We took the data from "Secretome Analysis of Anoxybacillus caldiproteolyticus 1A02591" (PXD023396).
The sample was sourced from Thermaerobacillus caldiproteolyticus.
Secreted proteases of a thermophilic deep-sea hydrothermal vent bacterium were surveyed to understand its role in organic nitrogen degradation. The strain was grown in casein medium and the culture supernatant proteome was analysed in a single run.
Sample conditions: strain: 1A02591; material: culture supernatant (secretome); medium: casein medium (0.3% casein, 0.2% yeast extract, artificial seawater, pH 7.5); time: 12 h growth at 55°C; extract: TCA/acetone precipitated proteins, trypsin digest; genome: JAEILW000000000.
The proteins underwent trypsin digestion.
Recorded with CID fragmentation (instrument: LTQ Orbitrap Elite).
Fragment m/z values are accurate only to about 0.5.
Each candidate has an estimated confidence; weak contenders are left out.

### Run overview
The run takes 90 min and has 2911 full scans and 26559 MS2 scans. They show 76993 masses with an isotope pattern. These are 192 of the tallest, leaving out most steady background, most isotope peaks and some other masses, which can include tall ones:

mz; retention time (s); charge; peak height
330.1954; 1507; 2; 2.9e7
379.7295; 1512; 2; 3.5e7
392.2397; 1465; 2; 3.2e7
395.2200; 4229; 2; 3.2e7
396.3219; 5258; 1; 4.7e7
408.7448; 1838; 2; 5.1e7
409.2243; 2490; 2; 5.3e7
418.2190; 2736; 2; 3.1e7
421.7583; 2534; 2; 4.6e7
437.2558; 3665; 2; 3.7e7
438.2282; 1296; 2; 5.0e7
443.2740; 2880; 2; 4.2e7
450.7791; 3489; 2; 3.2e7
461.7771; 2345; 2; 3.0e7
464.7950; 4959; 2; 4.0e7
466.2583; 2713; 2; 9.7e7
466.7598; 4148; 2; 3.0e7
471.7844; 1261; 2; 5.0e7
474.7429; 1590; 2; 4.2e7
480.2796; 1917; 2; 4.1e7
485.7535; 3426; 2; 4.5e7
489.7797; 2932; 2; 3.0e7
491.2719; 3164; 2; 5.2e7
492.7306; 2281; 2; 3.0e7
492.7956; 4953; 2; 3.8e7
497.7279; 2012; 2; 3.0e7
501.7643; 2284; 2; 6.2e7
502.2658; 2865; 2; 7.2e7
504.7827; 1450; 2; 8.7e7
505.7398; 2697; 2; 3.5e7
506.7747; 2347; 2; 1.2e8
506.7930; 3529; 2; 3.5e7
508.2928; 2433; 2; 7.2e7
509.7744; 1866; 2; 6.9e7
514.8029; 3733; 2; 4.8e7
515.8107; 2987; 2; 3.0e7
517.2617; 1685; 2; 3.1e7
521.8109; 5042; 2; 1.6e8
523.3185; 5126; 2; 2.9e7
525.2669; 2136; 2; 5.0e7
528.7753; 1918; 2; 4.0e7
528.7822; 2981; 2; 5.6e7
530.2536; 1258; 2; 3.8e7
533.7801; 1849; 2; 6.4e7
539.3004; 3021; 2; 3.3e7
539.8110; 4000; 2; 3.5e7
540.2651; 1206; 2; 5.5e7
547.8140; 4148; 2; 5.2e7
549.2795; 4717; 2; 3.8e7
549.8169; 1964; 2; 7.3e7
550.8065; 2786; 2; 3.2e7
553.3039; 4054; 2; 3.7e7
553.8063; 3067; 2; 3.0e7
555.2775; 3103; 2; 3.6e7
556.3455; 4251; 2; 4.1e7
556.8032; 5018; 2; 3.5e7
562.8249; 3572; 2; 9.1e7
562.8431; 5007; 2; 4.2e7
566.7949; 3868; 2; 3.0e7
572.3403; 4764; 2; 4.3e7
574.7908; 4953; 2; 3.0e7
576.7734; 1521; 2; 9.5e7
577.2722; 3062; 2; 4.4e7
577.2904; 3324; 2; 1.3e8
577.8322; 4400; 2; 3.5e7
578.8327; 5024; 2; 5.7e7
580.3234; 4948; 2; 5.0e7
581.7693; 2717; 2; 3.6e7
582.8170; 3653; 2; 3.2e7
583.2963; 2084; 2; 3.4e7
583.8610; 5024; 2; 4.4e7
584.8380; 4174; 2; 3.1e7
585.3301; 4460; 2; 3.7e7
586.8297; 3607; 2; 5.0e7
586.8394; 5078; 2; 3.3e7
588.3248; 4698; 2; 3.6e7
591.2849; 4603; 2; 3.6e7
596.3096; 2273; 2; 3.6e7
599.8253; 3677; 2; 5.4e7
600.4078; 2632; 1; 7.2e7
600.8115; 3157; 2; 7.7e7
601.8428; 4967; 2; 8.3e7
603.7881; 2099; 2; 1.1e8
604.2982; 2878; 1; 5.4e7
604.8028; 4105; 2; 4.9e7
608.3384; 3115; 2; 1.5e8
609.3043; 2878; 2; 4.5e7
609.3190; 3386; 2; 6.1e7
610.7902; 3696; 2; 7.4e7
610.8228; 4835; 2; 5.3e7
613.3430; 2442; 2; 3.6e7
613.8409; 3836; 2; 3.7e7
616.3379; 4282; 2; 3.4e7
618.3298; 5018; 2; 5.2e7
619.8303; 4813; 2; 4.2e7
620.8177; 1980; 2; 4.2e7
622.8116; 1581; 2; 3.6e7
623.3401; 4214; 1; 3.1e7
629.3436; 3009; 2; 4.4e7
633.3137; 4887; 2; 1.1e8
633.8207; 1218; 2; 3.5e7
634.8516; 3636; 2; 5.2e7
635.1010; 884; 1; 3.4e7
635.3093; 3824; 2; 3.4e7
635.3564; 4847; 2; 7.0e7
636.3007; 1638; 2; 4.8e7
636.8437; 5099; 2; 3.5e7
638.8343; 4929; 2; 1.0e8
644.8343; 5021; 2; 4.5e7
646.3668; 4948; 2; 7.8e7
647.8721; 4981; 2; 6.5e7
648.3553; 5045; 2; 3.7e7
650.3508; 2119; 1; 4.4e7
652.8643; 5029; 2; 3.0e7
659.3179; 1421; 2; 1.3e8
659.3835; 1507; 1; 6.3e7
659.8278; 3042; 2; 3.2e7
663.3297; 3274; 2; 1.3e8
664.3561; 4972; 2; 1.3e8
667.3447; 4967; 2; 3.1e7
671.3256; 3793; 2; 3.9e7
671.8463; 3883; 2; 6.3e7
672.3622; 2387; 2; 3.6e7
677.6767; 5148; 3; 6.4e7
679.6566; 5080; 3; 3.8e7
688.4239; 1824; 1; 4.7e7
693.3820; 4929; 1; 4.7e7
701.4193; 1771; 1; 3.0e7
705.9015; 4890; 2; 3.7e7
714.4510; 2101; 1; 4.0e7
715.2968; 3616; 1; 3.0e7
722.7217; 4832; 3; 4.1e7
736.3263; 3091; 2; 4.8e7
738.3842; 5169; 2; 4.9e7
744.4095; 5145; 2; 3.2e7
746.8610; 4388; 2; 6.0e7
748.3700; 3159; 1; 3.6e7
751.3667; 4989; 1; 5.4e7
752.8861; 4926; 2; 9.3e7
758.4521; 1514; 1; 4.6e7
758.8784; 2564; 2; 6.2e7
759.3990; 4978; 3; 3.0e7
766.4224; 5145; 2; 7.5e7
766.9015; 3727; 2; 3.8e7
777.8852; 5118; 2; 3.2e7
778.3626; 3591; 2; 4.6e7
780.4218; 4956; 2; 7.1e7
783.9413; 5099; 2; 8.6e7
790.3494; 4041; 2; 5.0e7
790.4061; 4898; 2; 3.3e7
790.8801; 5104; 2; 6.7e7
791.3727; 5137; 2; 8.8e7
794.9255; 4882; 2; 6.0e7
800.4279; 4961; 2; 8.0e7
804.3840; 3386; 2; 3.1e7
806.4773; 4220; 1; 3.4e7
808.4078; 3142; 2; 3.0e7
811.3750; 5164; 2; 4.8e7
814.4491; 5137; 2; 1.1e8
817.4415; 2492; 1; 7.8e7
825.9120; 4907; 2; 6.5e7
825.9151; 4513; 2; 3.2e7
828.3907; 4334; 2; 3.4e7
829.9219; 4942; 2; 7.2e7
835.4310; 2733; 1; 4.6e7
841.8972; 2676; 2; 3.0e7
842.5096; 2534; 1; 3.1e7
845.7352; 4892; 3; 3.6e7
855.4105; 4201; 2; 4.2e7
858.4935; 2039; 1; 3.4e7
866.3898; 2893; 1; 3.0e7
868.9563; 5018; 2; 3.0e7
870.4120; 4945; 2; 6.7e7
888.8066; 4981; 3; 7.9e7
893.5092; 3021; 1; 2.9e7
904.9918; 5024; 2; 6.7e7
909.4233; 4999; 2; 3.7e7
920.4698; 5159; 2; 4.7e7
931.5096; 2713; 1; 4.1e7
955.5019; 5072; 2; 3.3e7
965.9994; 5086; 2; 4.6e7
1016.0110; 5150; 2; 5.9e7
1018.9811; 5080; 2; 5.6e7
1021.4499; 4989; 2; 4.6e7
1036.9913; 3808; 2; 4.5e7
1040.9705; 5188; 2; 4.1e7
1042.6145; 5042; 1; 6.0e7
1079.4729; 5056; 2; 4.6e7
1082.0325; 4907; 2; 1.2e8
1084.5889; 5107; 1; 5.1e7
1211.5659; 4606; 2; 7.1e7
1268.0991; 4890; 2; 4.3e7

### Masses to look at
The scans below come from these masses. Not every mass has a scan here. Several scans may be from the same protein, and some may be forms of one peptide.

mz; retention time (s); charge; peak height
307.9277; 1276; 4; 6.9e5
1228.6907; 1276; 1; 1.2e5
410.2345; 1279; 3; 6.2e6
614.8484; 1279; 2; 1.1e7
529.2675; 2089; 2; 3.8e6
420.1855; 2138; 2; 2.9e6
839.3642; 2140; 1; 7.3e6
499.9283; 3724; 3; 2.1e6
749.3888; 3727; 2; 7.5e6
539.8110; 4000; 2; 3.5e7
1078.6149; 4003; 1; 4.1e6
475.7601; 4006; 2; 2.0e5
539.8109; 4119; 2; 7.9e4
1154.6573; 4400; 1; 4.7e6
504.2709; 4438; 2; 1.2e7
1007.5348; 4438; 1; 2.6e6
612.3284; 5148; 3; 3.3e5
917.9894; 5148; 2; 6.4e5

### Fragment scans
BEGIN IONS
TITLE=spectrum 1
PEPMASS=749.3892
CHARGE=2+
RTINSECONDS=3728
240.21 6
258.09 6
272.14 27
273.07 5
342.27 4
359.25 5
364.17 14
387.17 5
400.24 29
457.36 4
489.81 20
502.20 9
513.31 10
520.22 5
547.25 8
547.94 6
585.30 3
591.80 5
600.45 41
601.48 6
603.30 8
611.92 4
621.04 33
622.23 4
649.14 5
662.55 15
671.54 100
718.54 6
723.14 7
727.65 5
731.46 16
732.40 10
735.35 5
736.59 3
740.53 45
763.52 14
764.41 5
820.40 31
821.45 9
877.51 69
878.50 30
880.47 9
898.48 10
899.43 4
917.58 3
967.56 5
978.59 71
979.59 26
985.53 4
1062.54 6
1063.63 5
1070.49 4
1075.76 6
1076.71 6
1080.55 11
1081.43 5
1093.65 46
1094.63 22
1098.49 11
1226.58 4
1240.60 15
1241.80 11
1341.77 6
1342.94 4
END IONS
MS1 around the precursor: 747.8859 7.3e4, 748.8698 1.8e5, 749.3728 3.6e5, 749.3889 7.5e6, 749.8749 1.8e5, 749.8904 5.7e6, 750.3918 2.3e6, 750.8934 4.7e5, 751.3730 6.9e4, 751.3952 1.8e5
ID: GVTFDTGGYSIKPR (very strong)
Protein: Probable cytosol aminopeptidase (pepA, A0A7V9Z7X7, Thermaerobacillus caldiproteolyticus)
Assigned peaks: [(240.21, "b3-H2O"), (258.09, "b3"), (272.14, "y2"), (387.17, "b4-H2O"), (400.24, "y3"), (489.81, "y9++"), (502.20, "b5-H2O"), (513.31, "y4"), (520.22, "b5"), (547.25, "y10++"), (600.45, "y5"), (601.48, "y5 M+1"), (603.30, "b6-H2O"), (621.04, "y11++"), (662.55, "b13++ or y12-H2O++"), (671.54, "y12++"), (735.35, "b8"), (740.53, "prec-H2O++"), (763.52, "y6"), (764.41, "y6 M+1"), (820.40, "y7"), (821.45, "y7 M+1"), (877.51, "y8"), (878.50, "y8 M+1"), (880.47, "b9-H2O"), (898.48, "b9"), (899.43, "b9 M+1"), (978.59, "y9"), (979.59, "y9 M+1"), (985.53, "b10"), (1070.49, "a11"), (1080.55, "b11-H2O"), (1081.43, "b11-H2O M+1"), (1093.65, "y10"), (1094.63, "y10 M+1"), (1098.49, "b11"), (1226.58, "b12"), (1240.60, "y11"), (1241.80, "y11 M+1"), (1341.77, "y12"), (1342.94, "y12 M+1")]

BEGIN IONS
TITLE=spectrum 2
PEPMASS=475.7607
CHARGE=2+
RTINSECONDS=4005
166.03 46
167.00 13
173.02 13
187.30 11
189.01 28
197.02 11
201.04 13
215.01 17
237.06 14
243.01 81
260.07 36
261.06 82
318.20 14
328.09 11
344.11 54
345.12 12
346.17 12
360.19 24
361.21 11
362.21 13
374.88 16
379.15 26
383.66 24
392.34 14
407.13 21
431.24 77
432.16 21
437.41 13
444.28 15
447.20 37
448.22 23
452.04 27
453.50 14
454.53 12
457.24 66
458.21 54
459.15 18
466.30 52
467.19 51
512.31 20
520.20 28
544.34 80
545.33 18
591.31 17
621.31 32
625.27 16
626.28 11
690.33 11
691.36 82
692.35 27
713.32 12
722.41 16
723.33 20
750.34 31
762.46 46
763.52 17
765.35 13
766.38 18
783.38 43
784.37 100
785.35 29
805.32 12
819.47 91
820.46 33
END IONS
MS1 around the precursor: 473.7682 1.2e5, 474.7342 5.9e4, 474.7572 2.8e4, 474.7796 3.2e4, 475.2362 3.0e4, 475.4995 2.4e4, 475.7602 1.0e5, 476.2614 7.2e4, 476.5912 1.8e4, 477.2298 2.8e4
ID: MGAFLAVNK (very strong)
Protein: Probable cytosol aminopeptidase (pepA, A0A7V9Z7X7, Thermaerobacillus caldiproteolyticus)
Assigned peaks: [(189.01, "b2"), (260.07, "b3"), (261.06, "y2"), (360.19, "y3"), (407.13, "b4"), (431.24, "y4"), (432.16, "y4 M+1"), (520.20, "b5"), (544.34, "y5"), (545.33, "y5 M+1"), (591.31, "b6"), (690.33, "b7"), (691.36, "y6"), (692.35, "y6 M+1"), (762.46, "y7"), (763.52, "y7 M+1"), (819.47, "y8"), (820.46, "y8 M+1")]

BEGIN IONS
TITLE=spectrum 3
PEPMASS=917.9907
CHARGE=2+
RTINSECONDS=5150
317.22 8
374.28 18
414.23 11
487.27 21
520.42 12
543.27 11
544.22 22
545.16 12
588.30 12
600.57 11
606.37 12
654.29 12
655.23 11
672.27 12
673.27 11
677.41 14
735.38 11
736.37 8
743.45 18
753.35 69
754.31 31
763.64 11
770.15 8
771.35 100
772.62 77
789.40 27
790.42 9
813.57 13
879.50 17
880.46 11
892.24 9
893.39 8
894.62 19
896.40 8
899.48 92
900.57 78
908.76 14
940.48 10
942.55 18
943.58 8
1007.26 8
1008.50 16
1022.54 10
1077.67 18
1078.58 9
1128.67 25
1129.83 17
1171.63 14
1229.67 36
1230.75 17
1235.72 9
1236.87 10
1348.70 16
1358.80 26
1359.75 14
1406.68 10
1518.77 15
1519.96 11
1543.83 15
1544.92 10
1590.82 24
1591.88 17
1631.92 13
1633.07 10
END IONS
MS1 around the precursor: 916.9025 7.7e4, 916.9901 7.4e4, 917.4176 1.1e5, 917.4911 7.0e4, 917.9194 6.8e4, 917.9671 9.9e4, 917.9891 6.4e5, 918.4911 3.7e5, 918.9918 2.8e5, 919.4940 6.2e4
ID: YQGKETWENVIGLIGK (very strong)
Protein: Probable cytosol aminopeptidase (pepA, A0A7V9Z7X7, Thermaerobacillus caldiproteolyticus)
Assigned peaks: [(317.22, "y3"), (487.27, "y5"), (588.30, "b5-H2O"), (606.37, "b5"), (772.62, "y14++"), (813.57, "y8"), (893.39, "b7"), (942.55, "y9"), (943.58, "y9 M+1"), (1022.54, "b8"), (1128.67, "y10"), (1129.83, "y10 M+1"), (1229.67, "y11"), (1230.75, "y11 M+1"), (1348.70, "b11"), (1358.80, "y12"), (1359.75, "y12 M+1"), (1518.77, "b13"), (1519.96, "b13 M+1"), (1543.83, "y14"), (1544.92, "y14 M+1"), (1631.92, "b14"), (1633.07, "b14 M+1")]

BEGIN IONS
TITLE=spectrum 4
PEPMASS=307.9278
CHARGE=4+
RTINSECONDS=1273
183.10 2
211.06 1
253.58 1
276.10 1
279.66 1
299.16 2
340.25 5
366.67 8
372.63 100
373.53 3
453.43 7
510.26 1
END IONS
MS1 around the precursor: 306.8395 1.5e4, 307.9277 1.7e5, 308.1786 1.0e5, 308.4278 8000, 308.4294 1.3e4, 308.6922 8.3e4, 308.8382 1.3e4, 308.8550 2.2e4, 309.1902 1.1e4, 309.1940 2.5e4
ID: LPITEKDKER (strong)
Protein: Probable cytosol aminopeptidase (pepA, A0A7V9Z7X7, Thermaerobacillus caldiproteolyticus)
Assigned peaks: [(340.25, "y8+++"), (366.67, "y9-H2O+++"), (372.63, "y9+++"), (453.43, "y7++")]

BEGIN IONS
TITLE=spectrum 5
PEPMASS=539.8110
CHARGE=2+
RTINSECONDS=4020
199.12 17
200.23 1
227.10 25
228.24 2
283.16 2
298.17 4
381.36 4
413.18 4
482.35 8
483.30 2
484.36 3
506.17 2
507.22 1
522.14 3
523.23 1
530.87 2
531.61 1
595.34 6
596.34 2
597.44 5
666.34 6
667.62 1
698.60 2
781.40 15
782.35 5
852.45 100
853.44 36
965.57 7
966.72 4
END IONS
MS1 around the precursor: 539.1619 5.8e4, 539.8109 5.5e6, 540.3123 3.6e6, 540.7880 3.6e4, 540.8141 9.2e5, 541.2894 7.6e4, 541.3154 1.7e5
ID: ILADAITYAK (very strong)
Protein: Probable cytosol aminopeptidase (pepA, A0A7V9Z7X7, Thermaerobacillus caldiproteolyticus)
Assigned peaks: [(199.12, "a2"), (227.10, "b2"), (298.17, "b3"), (381.36, "y3"), (413.18, "b4"), (482.35, "y4"), (484.36, "b5"), (530.87, "prec-H2O++"), (595.34, "y5"), (596.34, "y5 M+1"), (597.44, "b6"), (666.34, "y6"), (781.40, "y7"), (782.35, "y7 M+1"), (852.45, "y8"), (853.44, "y8 M+1"), (965.57, "y9"), (966.72, "y9 M+1")]

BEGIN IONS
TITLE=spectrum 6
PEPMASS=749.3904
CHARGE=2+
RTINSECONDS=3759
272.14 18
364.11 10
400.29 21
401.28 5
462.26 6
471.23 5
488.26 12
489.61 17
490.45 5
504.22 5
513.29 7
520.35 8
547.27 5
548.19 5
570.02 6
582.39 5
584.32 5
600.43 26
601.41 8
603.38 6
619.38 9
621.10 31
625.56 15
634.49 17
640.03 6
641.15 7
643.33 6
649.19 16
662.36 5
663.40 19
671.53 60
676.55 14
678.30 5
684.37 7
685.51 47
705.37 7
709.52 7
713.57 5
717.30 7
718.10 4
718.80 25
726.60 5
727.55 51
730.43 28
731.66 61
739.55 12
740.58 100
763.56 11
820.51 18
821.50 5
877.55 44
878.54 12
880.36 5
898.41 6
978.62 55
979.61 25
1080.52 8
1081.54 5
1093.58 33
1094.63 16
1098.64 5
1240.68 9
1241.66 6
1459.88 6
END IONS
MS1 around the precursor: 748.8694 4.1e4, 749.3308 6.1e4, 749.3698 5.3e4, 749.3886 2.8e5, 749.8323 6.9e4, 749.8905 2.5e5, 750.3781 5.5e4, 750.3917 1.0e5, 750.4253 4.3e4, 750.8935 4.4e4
Same precursor as scan 1. Shared peaks include that scan's y7, y8, y9, y10, y10++, y11, y11++ and y12++.
ID: GVTFDTGGYSIKPR (very strong)
Protein: Probable cytosol aminopeptidase (pepA, A0A7V9Z7X7, Thermaerobacillus caldiproteolyticus)
Assigned peaks: [(272.14, "y2"), (400.29, "y3"), (401.28, "y3 M+1"), (513.29, "y4"), (520.35, "b5"), (547.27, "y10++"), (582.39, "y5-H2O"), (600.43, "y5"), (601.41, "y5 M+1"), (603.38, "b6-H2O"), (621.10, "y11++"), (671.53, "y12++"), (678.30, "b7"), (717.30, "b8-H2O"), (740.58, "prec-H2O++"), (763.56, "y6"), (820.51, "y7"), (821.50, "y7 M+1"), (877.55, "y8"), (878.54, "y8 M+1"), (880.36, "b9-H2O"), (898.41, "b9"), (978.62, "y9"), (979.61, "y9 M+1"), (1080.52, "b11-H2O"), (1093.58, "y10"), (1094.63, "y10 M+1"), (1098.64, "b11"), (1240.68, "y11"), (1241.66, "y11 M+1")]

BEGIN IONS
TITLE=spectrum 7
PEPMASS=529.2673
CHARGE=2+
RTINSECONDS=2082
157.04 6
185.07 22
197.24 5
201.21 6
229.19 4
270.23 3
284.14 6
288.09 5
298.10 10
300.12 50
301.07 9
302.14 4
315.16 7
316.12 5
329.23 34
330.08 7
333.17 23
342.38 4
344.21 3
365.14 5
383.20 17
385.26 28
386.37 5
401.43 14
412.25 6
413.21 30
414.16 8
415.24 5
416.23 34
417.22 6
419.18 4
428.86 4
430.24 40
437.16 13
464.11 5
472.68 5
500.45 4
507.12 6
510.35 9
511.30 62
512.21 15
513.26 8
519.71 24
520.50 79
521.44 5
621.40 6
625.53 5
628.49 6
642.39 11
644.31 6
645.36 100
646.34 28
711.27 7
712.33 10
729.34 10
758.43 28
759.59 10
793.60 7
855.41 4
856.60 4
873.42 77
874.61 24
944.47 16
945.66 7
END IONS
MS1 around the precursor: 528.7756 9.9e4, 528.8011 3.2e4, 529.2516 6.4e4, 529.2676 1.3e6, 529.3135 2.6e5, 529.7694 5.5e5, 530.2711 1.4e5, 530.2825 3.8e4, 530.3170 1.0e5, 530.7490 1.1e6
ID: IADLN[Deamidated]NSPGR (moderate) / IADLNN[Deamidated]SPGR (very weak)
The doubt is over which residue is modified.
Protein: Probable cytosol aminopeptidase (pepA, A0A7V9Z7X7, Thermaerobacillus caldiproteolyticus)
Assigned peaks, assuming the first: [(185.07, "b2"), (300.12, "b3"), (329.23, "y3"), (385.26, "a4"), (413.21, "b4"), (414.16, "b4 M+1"), (416.23, "y4"), (417.22, "y4 M+1"), (437.16, "y8++"), (510.35, "b5-H2O"), (520.50, "prec-H2O++"), (642.39, "b6"), (645.36, "y6"), (646.34, "y6 M+1"), (711.27, "b7-H2O"), (712.33, "b7-NH3"), (729.34, "b7"), (758.43, "y7"), (759.59, "y7 M+1"), (873.42, "y8"), (874.61, "y8 M+1"), (944.47, "y9"), (945.66, "y9 M+1")]

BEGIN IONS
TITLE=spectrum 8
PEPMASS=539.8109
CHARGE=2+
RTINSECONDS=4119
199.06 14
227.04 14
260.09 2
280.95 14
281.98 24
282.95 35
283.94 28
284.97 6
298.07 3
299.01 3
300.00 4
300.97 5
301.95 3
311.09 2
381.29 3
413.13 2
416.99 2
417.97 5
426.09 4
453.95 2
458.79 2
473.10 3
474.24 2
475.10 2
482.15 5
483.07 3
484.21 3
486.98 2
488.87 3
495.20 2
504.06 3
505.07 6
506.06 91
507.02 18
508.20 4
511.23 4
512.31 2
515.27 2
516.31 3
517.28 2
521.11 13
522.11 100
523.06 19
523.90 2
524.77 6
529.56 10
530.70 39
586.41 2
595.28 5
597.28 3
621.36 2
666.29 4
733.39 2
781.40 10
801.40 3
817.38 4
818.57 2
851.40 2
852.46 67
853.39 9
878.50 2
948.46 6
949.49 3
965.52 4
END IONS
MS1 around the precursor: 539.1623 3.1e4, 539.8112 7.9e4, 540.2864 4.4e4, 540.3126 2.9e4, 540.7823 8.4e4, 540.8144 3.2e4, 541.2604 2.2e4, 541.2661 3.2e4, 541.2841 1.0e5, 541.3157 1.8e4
The same precursor as scan 5, but 2 min later. Recurring here: that scan's b6, y3, y4, y5, y6, y7, y8 and y9.
ID: ILADAITYAK (very strong)
Protein: Probable cytosol aminopeptidase (pepA, A0A7V9Z7X7, Thermaerobacillus caldiproteolyticus)
Assigned peaks: [(199.06, "a2"), (227.04, "b2"), (381.29, "y3"), (413.13, "b4"), (482.15, "y4"), (484.21, "b5"), (530.70, "prec-H2O++"), (595.28, "y5"), (597.28, "b6"), (666.29, "y6"), (781.40, "y7"), (852.46, "y8"), (853.39, "y8 M+1"), (948.46, "y9-NH3"), (949.49, "y9-NH3 M+1"), (965.52, "y9")]

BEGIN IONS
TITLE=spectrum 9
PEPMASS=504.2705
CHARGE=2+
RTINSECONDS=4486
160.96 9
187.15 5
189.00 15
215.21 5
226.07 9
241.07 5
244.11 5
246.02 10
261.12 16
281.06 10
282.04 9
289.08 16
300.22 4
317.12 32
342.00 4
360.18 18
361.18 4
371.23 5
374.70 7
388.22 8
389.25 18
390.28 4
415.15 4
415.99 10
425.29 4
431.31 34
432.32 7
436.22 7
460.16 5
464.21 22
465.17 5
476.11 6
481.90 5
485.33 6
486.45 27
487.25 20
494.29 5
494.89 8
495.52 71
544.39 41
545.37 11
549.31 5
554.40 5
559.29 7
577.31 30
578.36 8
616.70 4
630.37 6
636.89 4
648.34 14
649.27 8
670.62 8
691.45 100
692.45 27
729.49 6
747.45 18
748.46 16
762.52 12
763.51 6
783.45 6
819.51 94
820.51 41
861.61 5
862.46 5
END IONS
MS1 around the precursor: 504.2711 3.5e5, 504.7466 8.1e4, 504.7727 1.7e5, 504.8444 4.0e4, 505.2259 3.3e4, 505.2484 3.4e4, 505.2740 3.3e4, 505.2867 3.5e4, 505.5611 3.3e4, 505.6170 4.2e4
Relative to scan 2, the neutral mass is about 57.02 Da heavier. The peaks in common include scan 2's y2, y3, y4, y5, y6, y7 and y8. Moved by the same mass: that scan's b2 to 246.02 (b3 here), b3 to 317.12 (b4 here), b4 to 464.21 (b5 here), b5 to 577.31 (b6 here), b6 to 648.34 (b7 here).
ID: GMGAFLAVNK (very strong)
Protein: Probable cytosol aminopeptidase (pepA, A0A7V9Z7X7, Thermaerobacillus caldiproteolyticus)
Assigned peaks: [(160.96, "a2"), (189.00, "b2"), (244.11, "y2-NH3"), (246.02, "b3"), (261.12, "y2"), (289.08, "a4"), (317.12, "b4"), (360.18, "y3"), (361.18, "y3 M+1"), (431.31, "y4"), (432.32, "y4 M+1"), (436.22, "a5"), (464.21, "b5"), (465.17, "b5 M+1"), (495.52, "prec-H2O++"), (544.39, "y5"), (545.37, "y5 M+1"), (549.31, "a6"), (559.29, "b6-H2O"), (577.31, "b6"), (578.36, "b6 M+1"), (630.37, "b7-H2O"), (648.34, "b7"), (649.27, "b7 M+1"), (691.45, "y6"), (692.45, "y6 M+1"), (729.49, "b8-H2O"), (747.45, "b8"), (762.52, "y7"), (763.51, "y7 M+1"), (819.51, "y8"), (820.51, "y8 M+1")]

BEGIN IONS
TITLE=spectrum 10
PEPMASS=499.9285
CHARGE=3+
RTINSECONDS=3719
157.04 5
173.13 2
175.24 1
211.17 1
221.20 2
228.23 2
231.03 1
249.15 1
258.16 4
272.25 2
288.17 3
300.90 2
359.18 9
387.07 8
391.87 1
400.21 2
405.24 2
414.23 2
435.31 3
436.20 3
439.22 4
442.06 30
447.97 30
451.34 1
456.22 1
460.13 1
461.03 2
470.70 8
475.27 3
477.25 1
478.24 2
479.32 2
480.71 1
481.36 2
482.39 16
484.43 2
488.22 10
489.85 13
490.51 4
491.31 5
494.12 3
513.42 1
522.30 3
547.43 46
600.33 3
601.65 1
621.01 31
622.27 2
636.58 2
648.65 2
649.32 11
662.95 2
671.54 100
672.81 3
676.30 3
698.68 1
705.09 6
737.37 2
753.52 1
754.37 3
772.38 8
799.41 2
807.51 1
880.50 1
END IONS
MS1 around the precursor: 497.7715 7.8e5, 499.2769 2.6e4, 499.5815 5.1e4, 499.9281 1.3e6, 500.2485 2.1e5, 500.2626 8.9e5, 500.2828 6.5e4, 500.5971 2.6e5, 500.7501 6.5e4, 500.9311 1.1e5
The same neutral mass as scan 1, at another charge and at about the same time. Shared peaks include scan 1's b3, y3, y5, y9++, y10++, y11++ and y12++.
ID: GVTFDTGGYSIKPR (very strong)
Protein: Probable cytosol aminopeptidase (pepA, A0A7V9Z7X7, Thermaerobacillus caldiproteolyticus)
Assigned peaks: [(258.16, "b3"), (300.90, "y5++"), (359.18, "b8-H2O++ or y10-H2O+++"), (387.07, "b4-H2O"), (400.21, "y3"), (439.22, "y8++"), (442.06, "y12-H2O+++ or b13+++"), (447.97, "y12+++"), (489.85, "y9++"), (494.12, "prec-H2O+++"), (547.43, "y10++"), (600.33, "y5"), (621.01, "y11++"), (671.54, "y12++")]

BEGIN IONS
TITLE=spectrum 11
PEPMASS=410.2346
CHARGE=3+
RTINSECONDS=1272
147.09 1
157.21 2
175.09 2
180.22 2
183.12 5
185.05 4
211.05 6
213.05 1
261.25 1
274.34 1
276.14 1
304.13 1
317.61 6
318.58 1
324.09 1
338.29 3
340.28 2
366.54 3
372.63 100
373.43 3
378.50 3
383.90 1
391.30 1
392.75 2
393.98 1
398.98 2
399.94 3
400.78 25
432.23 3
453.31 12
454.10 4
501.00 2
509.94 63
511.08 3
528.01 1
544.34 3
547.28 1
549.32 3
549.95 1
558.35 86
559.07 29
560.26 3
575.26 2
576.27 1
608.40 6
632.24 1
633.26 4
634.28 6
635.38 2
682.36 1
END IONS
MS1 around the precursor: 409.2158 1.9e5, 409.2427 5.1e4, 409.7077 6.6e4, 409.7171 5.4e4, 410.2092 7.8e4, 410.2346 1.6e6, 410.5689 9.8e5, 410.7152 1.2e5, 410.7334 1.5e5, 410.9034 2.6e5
ID: LPITEKDKER (very strong)
Protein: Probable cytosol aminopeptidase (pepA, A0A7V9Z7X7, Thermaerobacillus caldiproteolyticus)
Assigned peaks: [(183.12, "a2"), (211.05, "b2"), (338.29, "y5++"), (372.63, "y9+++"), (432.23, "y3"), (453.31, "y7++"), (509.94, "y8++"), (558.35, "y9++")]

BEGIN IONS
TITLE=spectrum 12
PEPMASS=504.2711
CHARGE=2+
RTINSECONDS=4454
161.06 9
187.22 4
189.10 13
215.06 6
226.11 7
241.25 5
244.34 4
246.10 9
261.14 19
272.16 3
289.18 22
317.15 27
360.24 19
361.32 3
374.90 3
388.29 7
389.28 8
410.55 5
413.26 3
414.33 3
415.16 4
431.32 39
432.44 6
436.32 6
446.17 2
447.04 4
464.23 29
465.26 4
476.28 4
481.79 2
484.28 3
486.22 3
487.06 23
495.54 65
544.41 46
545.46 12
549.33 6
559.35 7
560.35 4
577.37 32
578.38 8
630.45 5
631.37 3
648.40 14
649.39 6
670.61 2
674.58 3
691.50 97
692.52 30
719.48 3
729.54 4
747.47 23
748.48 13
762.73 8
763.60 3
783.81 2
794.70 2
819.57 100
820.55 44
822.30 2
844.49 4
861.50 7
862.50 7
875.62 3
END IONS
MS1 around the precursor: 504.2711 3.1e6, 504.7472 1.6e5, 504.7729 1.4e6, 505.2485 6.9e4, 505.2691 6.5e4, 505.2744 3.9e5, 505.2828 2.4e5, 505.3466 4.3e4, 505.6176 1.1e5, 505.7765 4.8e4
Same precursor as scan 9. The peaks in common include scan 9's b7, b8, y2, y3, y4, y5, y6 and y8.
ID: GMGAFLAVNK (very strong)
Protein: Probable cytosol aminopeptidase (pepA, A0A7V9Z7X7, Thermaerobacillus caldiproteolyticus)
Assigned peaks: [(161.06, "a2"), (189.10, "b2"), (246.10, "b3"), (261.14, "y2"), (289.18, "a4"), (317.15, "b4"), (360.24, "y3"), (361.32, "y3 M+1"), (413.26, "y4-H2O"), (414.33, "y4-NH3"), (431.32, "y4"), (432.44, "y4 M+1"), (446.17, "b5-H2O"), (464.23, "b5"), (465.26, "b5 M+1"), (495.54, "prec-H2O++"), (544.41, "y5"), (545.46, "y5 M+1"), (549.33, "a6"), (559.35, "b6-H2O"), (577.37, "b6"), (578.38, "b6 M+1"), (630.45, "b7-H2O"), (648.40, "b7"), (649.39, "b7 M+1"), (691.50, "y6"), (692.52, "y6 M+1"), (719.48, "a8"), (747.47, "b8"), (748.48, "b8 M+1"), (819.57, "y8"), (820.55, "y8 M+1"), (844.49, "b9-NH3"), (861.50, "b9")]

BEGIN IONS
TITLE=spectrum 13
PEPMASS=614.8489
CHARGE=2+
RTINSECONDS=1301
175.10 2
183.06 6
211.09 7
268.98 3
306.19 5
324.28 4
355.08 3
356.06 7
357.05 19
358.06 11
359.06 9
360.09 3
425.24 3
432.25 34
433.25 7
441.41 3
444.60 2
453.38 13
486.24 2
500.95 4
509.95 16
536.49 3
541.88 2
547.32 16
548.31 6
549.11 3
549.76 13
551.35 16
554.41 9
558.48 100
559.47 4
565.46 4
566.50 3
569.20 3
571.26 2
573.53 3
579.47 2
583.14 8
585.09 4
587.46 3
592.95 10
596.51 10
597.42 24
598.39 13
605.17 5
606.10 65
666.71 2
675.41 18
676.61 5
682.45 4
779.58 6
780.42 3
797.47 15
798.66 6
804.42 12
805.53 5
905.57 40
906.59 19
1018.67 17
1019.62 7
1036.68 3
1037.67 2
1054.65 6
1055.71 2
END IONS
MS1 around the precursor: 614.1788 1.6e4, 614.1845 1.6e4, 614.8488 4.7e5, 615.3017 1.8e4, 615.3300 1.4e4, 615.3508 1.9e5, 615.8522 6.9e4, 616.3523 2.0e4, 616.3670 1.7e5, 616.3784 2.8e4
Same neutral mass as scan 11, at another charge and at about the same time. Shared peaks include that scan's b2, y3, y7++, y8++ and y9++.
ID: LPITEKDKER (very strong)
Protein: Probable cytosol aminopeptidase (pepA, A0A7V9Z7X7, Thermaerobacillus caldiproteolyticus)
Assigned peaks: [(175.10, "y1"), (211.09, "b2"), (306.19, "b3-H2O"), (324.28, "b3"), (425.24, "b4"), (432.25, "y3"), (433.25, "y3 M+1"), (453.38, "y7++"), (509.95, "y8++"), (547.32, "y4"), (548.31, "y4 M+1"), (554.41, "b5"), (558.48, "y9++"), (606.10, "prec-H2O++"), (675.41, "y5"), (676.61, "y5 M+1"), (682.45, "b6"), (797.47, "b7"), (798.66, "b7 M+1"), (804.42, "y6"), (805.53, "y6 M+1"), (905.57, "y7"), (906.59, "y7 M+1"), (1018.67, "y8"), (1019.62, "y8 M+1"), (1036.68, "b9-H2O"), (1054.65, "b9"), (1055.71, "b9 M+1")]

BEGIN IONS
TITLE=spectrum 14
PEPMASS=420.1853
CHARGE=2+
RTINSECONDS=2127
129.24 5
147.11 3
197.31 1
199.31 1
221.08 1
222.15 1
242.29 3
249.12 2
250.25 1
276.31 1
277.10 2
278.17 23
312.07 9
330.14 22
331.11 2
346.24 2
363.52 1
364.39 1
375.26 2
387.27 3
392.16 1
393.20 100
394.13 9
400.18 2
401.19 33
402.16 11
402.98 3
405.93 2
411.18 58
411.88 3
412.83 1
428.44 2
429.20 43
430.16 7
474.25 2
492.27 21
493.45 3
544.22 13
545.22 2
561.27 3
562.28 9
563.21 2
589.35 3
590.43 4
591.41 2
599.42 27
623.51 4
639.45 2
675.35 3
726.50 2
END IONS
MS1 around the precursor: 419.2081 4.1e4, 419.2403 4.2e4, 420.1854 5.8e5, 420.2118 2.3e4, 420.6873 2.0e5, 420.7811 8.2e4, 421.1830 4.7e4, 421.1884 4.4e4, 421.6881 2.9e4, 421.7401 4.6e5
ID: ESMVDMK (very strong)
Protein: Probable cytosol aminopeptidase (pepA, A0A7V9Z7X7, Thermaerobacillus caldiproteolyticus)
Assigned peaks: [(147.11, "y1"), (278.17, "y2"), (312.07, "y5++"), (330.14, "b3-H2O"), (393.20, "y3"), (394.13, "y3 M+1"), (411.18, "prec-H2O++"), (429.20, "b4-H2O"), (430.16, "b4-H2O M+1"), (492.27, "y4"), (493.45, "y4 M+1"), (544.22, "b5-H2O"), (562.28, "b5"), (563.21, "b5 M+1"), (675.35, "b6-H2O")]

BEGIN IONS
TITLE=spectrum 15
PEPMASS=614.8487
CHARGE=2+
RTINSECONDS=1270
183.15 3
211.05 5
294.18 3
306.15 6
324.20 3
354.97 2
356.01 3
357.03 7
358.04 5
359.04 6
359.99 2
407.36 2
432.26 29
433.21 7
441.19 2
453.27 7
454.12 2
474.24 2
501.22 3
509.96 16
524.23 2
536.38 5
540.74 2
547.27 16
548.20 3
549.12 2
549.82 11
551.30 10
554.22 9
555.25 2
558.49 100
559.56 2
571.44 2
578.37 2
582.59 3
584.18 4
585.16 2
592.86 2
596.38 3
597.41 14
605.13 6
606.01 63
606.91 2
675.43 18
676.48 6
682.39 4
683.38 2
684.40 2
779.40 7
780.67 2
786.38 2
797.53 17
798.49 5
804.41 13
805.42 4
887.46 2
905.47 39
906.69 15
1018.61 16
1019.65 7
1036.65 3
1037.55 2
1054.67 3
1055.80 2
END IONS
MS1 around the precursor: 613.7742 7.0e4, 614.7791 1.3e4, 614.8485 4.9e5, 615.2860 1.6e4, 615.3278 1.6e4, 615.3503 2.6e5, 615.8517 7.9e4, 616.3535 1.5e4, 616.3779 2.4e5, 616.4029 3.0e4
Same precursor as scan 13. Shared peaks include scan 13's y4, y5, y6, y7, y7++, y8, y8++ and y9++.
ID: LPITEKDKER (very strong)
Protein: Probable cytosol aminopeptidase (pepA, A0A7V9Z7X7, Thermaerobacillus caldiproteolyticus)
Assigned peaks: [(183.15, "a2"), (211.05, "b2"), (306.15, "b3-H2O"), (324.20, "b3"), (407.36, "b4-H2O"), (432.26, "y3"), (433.21, "y3 M+1"), (453.27, "y7++"), (509.96, "y8++"), (536.38, "b5-H2O"), (547.27, "y4"), (548.20, "y4 M+1"), (554.22, "b5"), (555.25, "b5 M+1"), (558.49, "y9++"), (606.01, "prec-H2O++"), (675.43, "y5"), (676.48, "y5 M+1"), (682.39, "b6"), (683.38, "b6 M+1"), (779.40, "b7-H2O"), (786.38, "y6-H2O"), (797.53, "b7"), (798.49, "b7 M+1"), (804.41, "y6"), (805.42, "y6 M+1"), (887.46, "y7-H2O"), (905.47, "y7"), (1018.61, "y8"), (1019.65, "y8 M+1"), (1036.65, "b9-H2O"), (1054.67, "b9"), (1055.80, "b9 M+1")]

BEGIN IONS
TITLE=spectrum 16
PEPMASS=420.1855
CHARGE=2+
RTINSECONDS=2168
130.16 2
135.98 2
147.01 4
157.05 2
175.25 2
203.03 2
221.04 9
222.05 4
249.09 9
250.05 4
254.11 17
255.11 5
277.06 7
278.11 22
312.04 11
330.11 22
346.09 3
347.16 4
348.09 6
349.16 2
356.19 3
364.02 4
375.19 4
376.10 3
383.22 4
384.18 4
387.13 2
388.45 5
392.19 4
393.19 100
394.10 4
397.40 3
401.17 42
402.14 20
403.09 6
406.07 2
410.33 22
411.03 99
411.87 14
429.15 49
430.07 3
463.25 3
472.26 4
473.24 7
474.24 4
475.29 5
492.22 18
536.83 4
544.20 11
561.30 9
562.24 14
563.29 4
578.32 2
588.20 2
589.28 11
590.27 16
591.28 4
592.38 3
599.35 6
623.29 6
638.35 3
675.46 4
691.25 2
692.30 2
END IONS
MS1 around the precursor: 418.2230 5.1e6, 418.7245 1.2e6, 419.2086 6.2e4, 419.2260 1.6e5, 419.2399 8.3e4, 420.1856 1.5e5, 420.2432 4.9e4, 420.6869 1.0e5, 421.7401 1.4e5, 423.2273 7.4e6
The same precursor as scan 14. Shared peaks include that scan's b5, y1, y2, y3, y4 and y5++.
ID: ESMVDMK (very strong)
Protein: Probable cytosol aminopeptidase (pepA, A0A7V9Z7X7, Thermaerobacillus caldiproteolyticus)
Assigned peaks: [(147.01, "y1"), (278.11, "y2"), (312.04, "y5++"), (330.11, "b3-H2O"), (348.09, "b3"), (375.19, "y3-H2O"), (393.19, "y3"), (394.10, "y3 M+1"), (411.03, "prec-H2O++"), (429.15, "b4-H2O"), (430.07, "b4-H2O M+1"), (492.22, "y4"), (544.20, "b5-H2O"), (562.24, "b5"), (563.29, "b5 M+1"), (623.29, "y5")]

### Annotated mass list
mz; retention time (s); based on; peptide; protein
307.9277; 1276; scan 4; LPITEKDKER; pepA
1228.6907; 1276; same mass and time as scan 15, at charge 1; LPITEKDKER; pepA
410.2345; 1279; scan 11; LPITEKDKER; pepA
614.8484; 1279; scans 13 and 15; LPITEKDKER; pepA
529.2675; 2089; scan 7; IADLN[Deamidated]NSPGR (site uncertain); pepA
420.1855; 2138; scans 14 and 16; ESMVDMK; pepA
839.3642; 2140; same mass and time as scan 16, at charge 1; ESMVDMK; pepA
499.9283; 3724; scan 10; GVTFDTGGYSIKPR; pepA
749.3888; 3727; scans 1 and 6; GVTFDTGGYSIKPR; pepA
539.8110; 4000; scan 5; ILADAITYAK; pepA
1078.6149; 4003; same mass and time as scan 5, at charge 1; ILADAITYAK; pepA
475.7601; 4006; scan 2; MGAFLAVNK; pepA
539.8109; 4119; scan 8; ILADAITYAK; pepA
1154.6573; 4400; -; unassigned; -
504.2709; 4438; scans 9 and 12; GMGAFLAVNK; pepA
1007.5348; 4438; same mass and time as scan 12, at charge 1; GMGAFLAVNK; pepA
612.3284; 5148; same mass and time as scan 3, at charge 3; YQGKETWENVIGLIGK; pepA
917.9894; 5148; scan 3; YQGKETWENVIGLIGK; pepA

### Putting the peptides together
- Scans 1, 2, 3, 4, 5, 6, 7, 8, 9, 10, 11, 12, 13, 14, 15 and 16: 8 peptides of Probable cytosol aminopeptidase (pepA, A0A7V9Z7X7, Thermaerobacillus caldiproteolyticus). These scans cover residues 228-237, 250-286, 353-362, 415-424 and 430-439 of its 497 residues.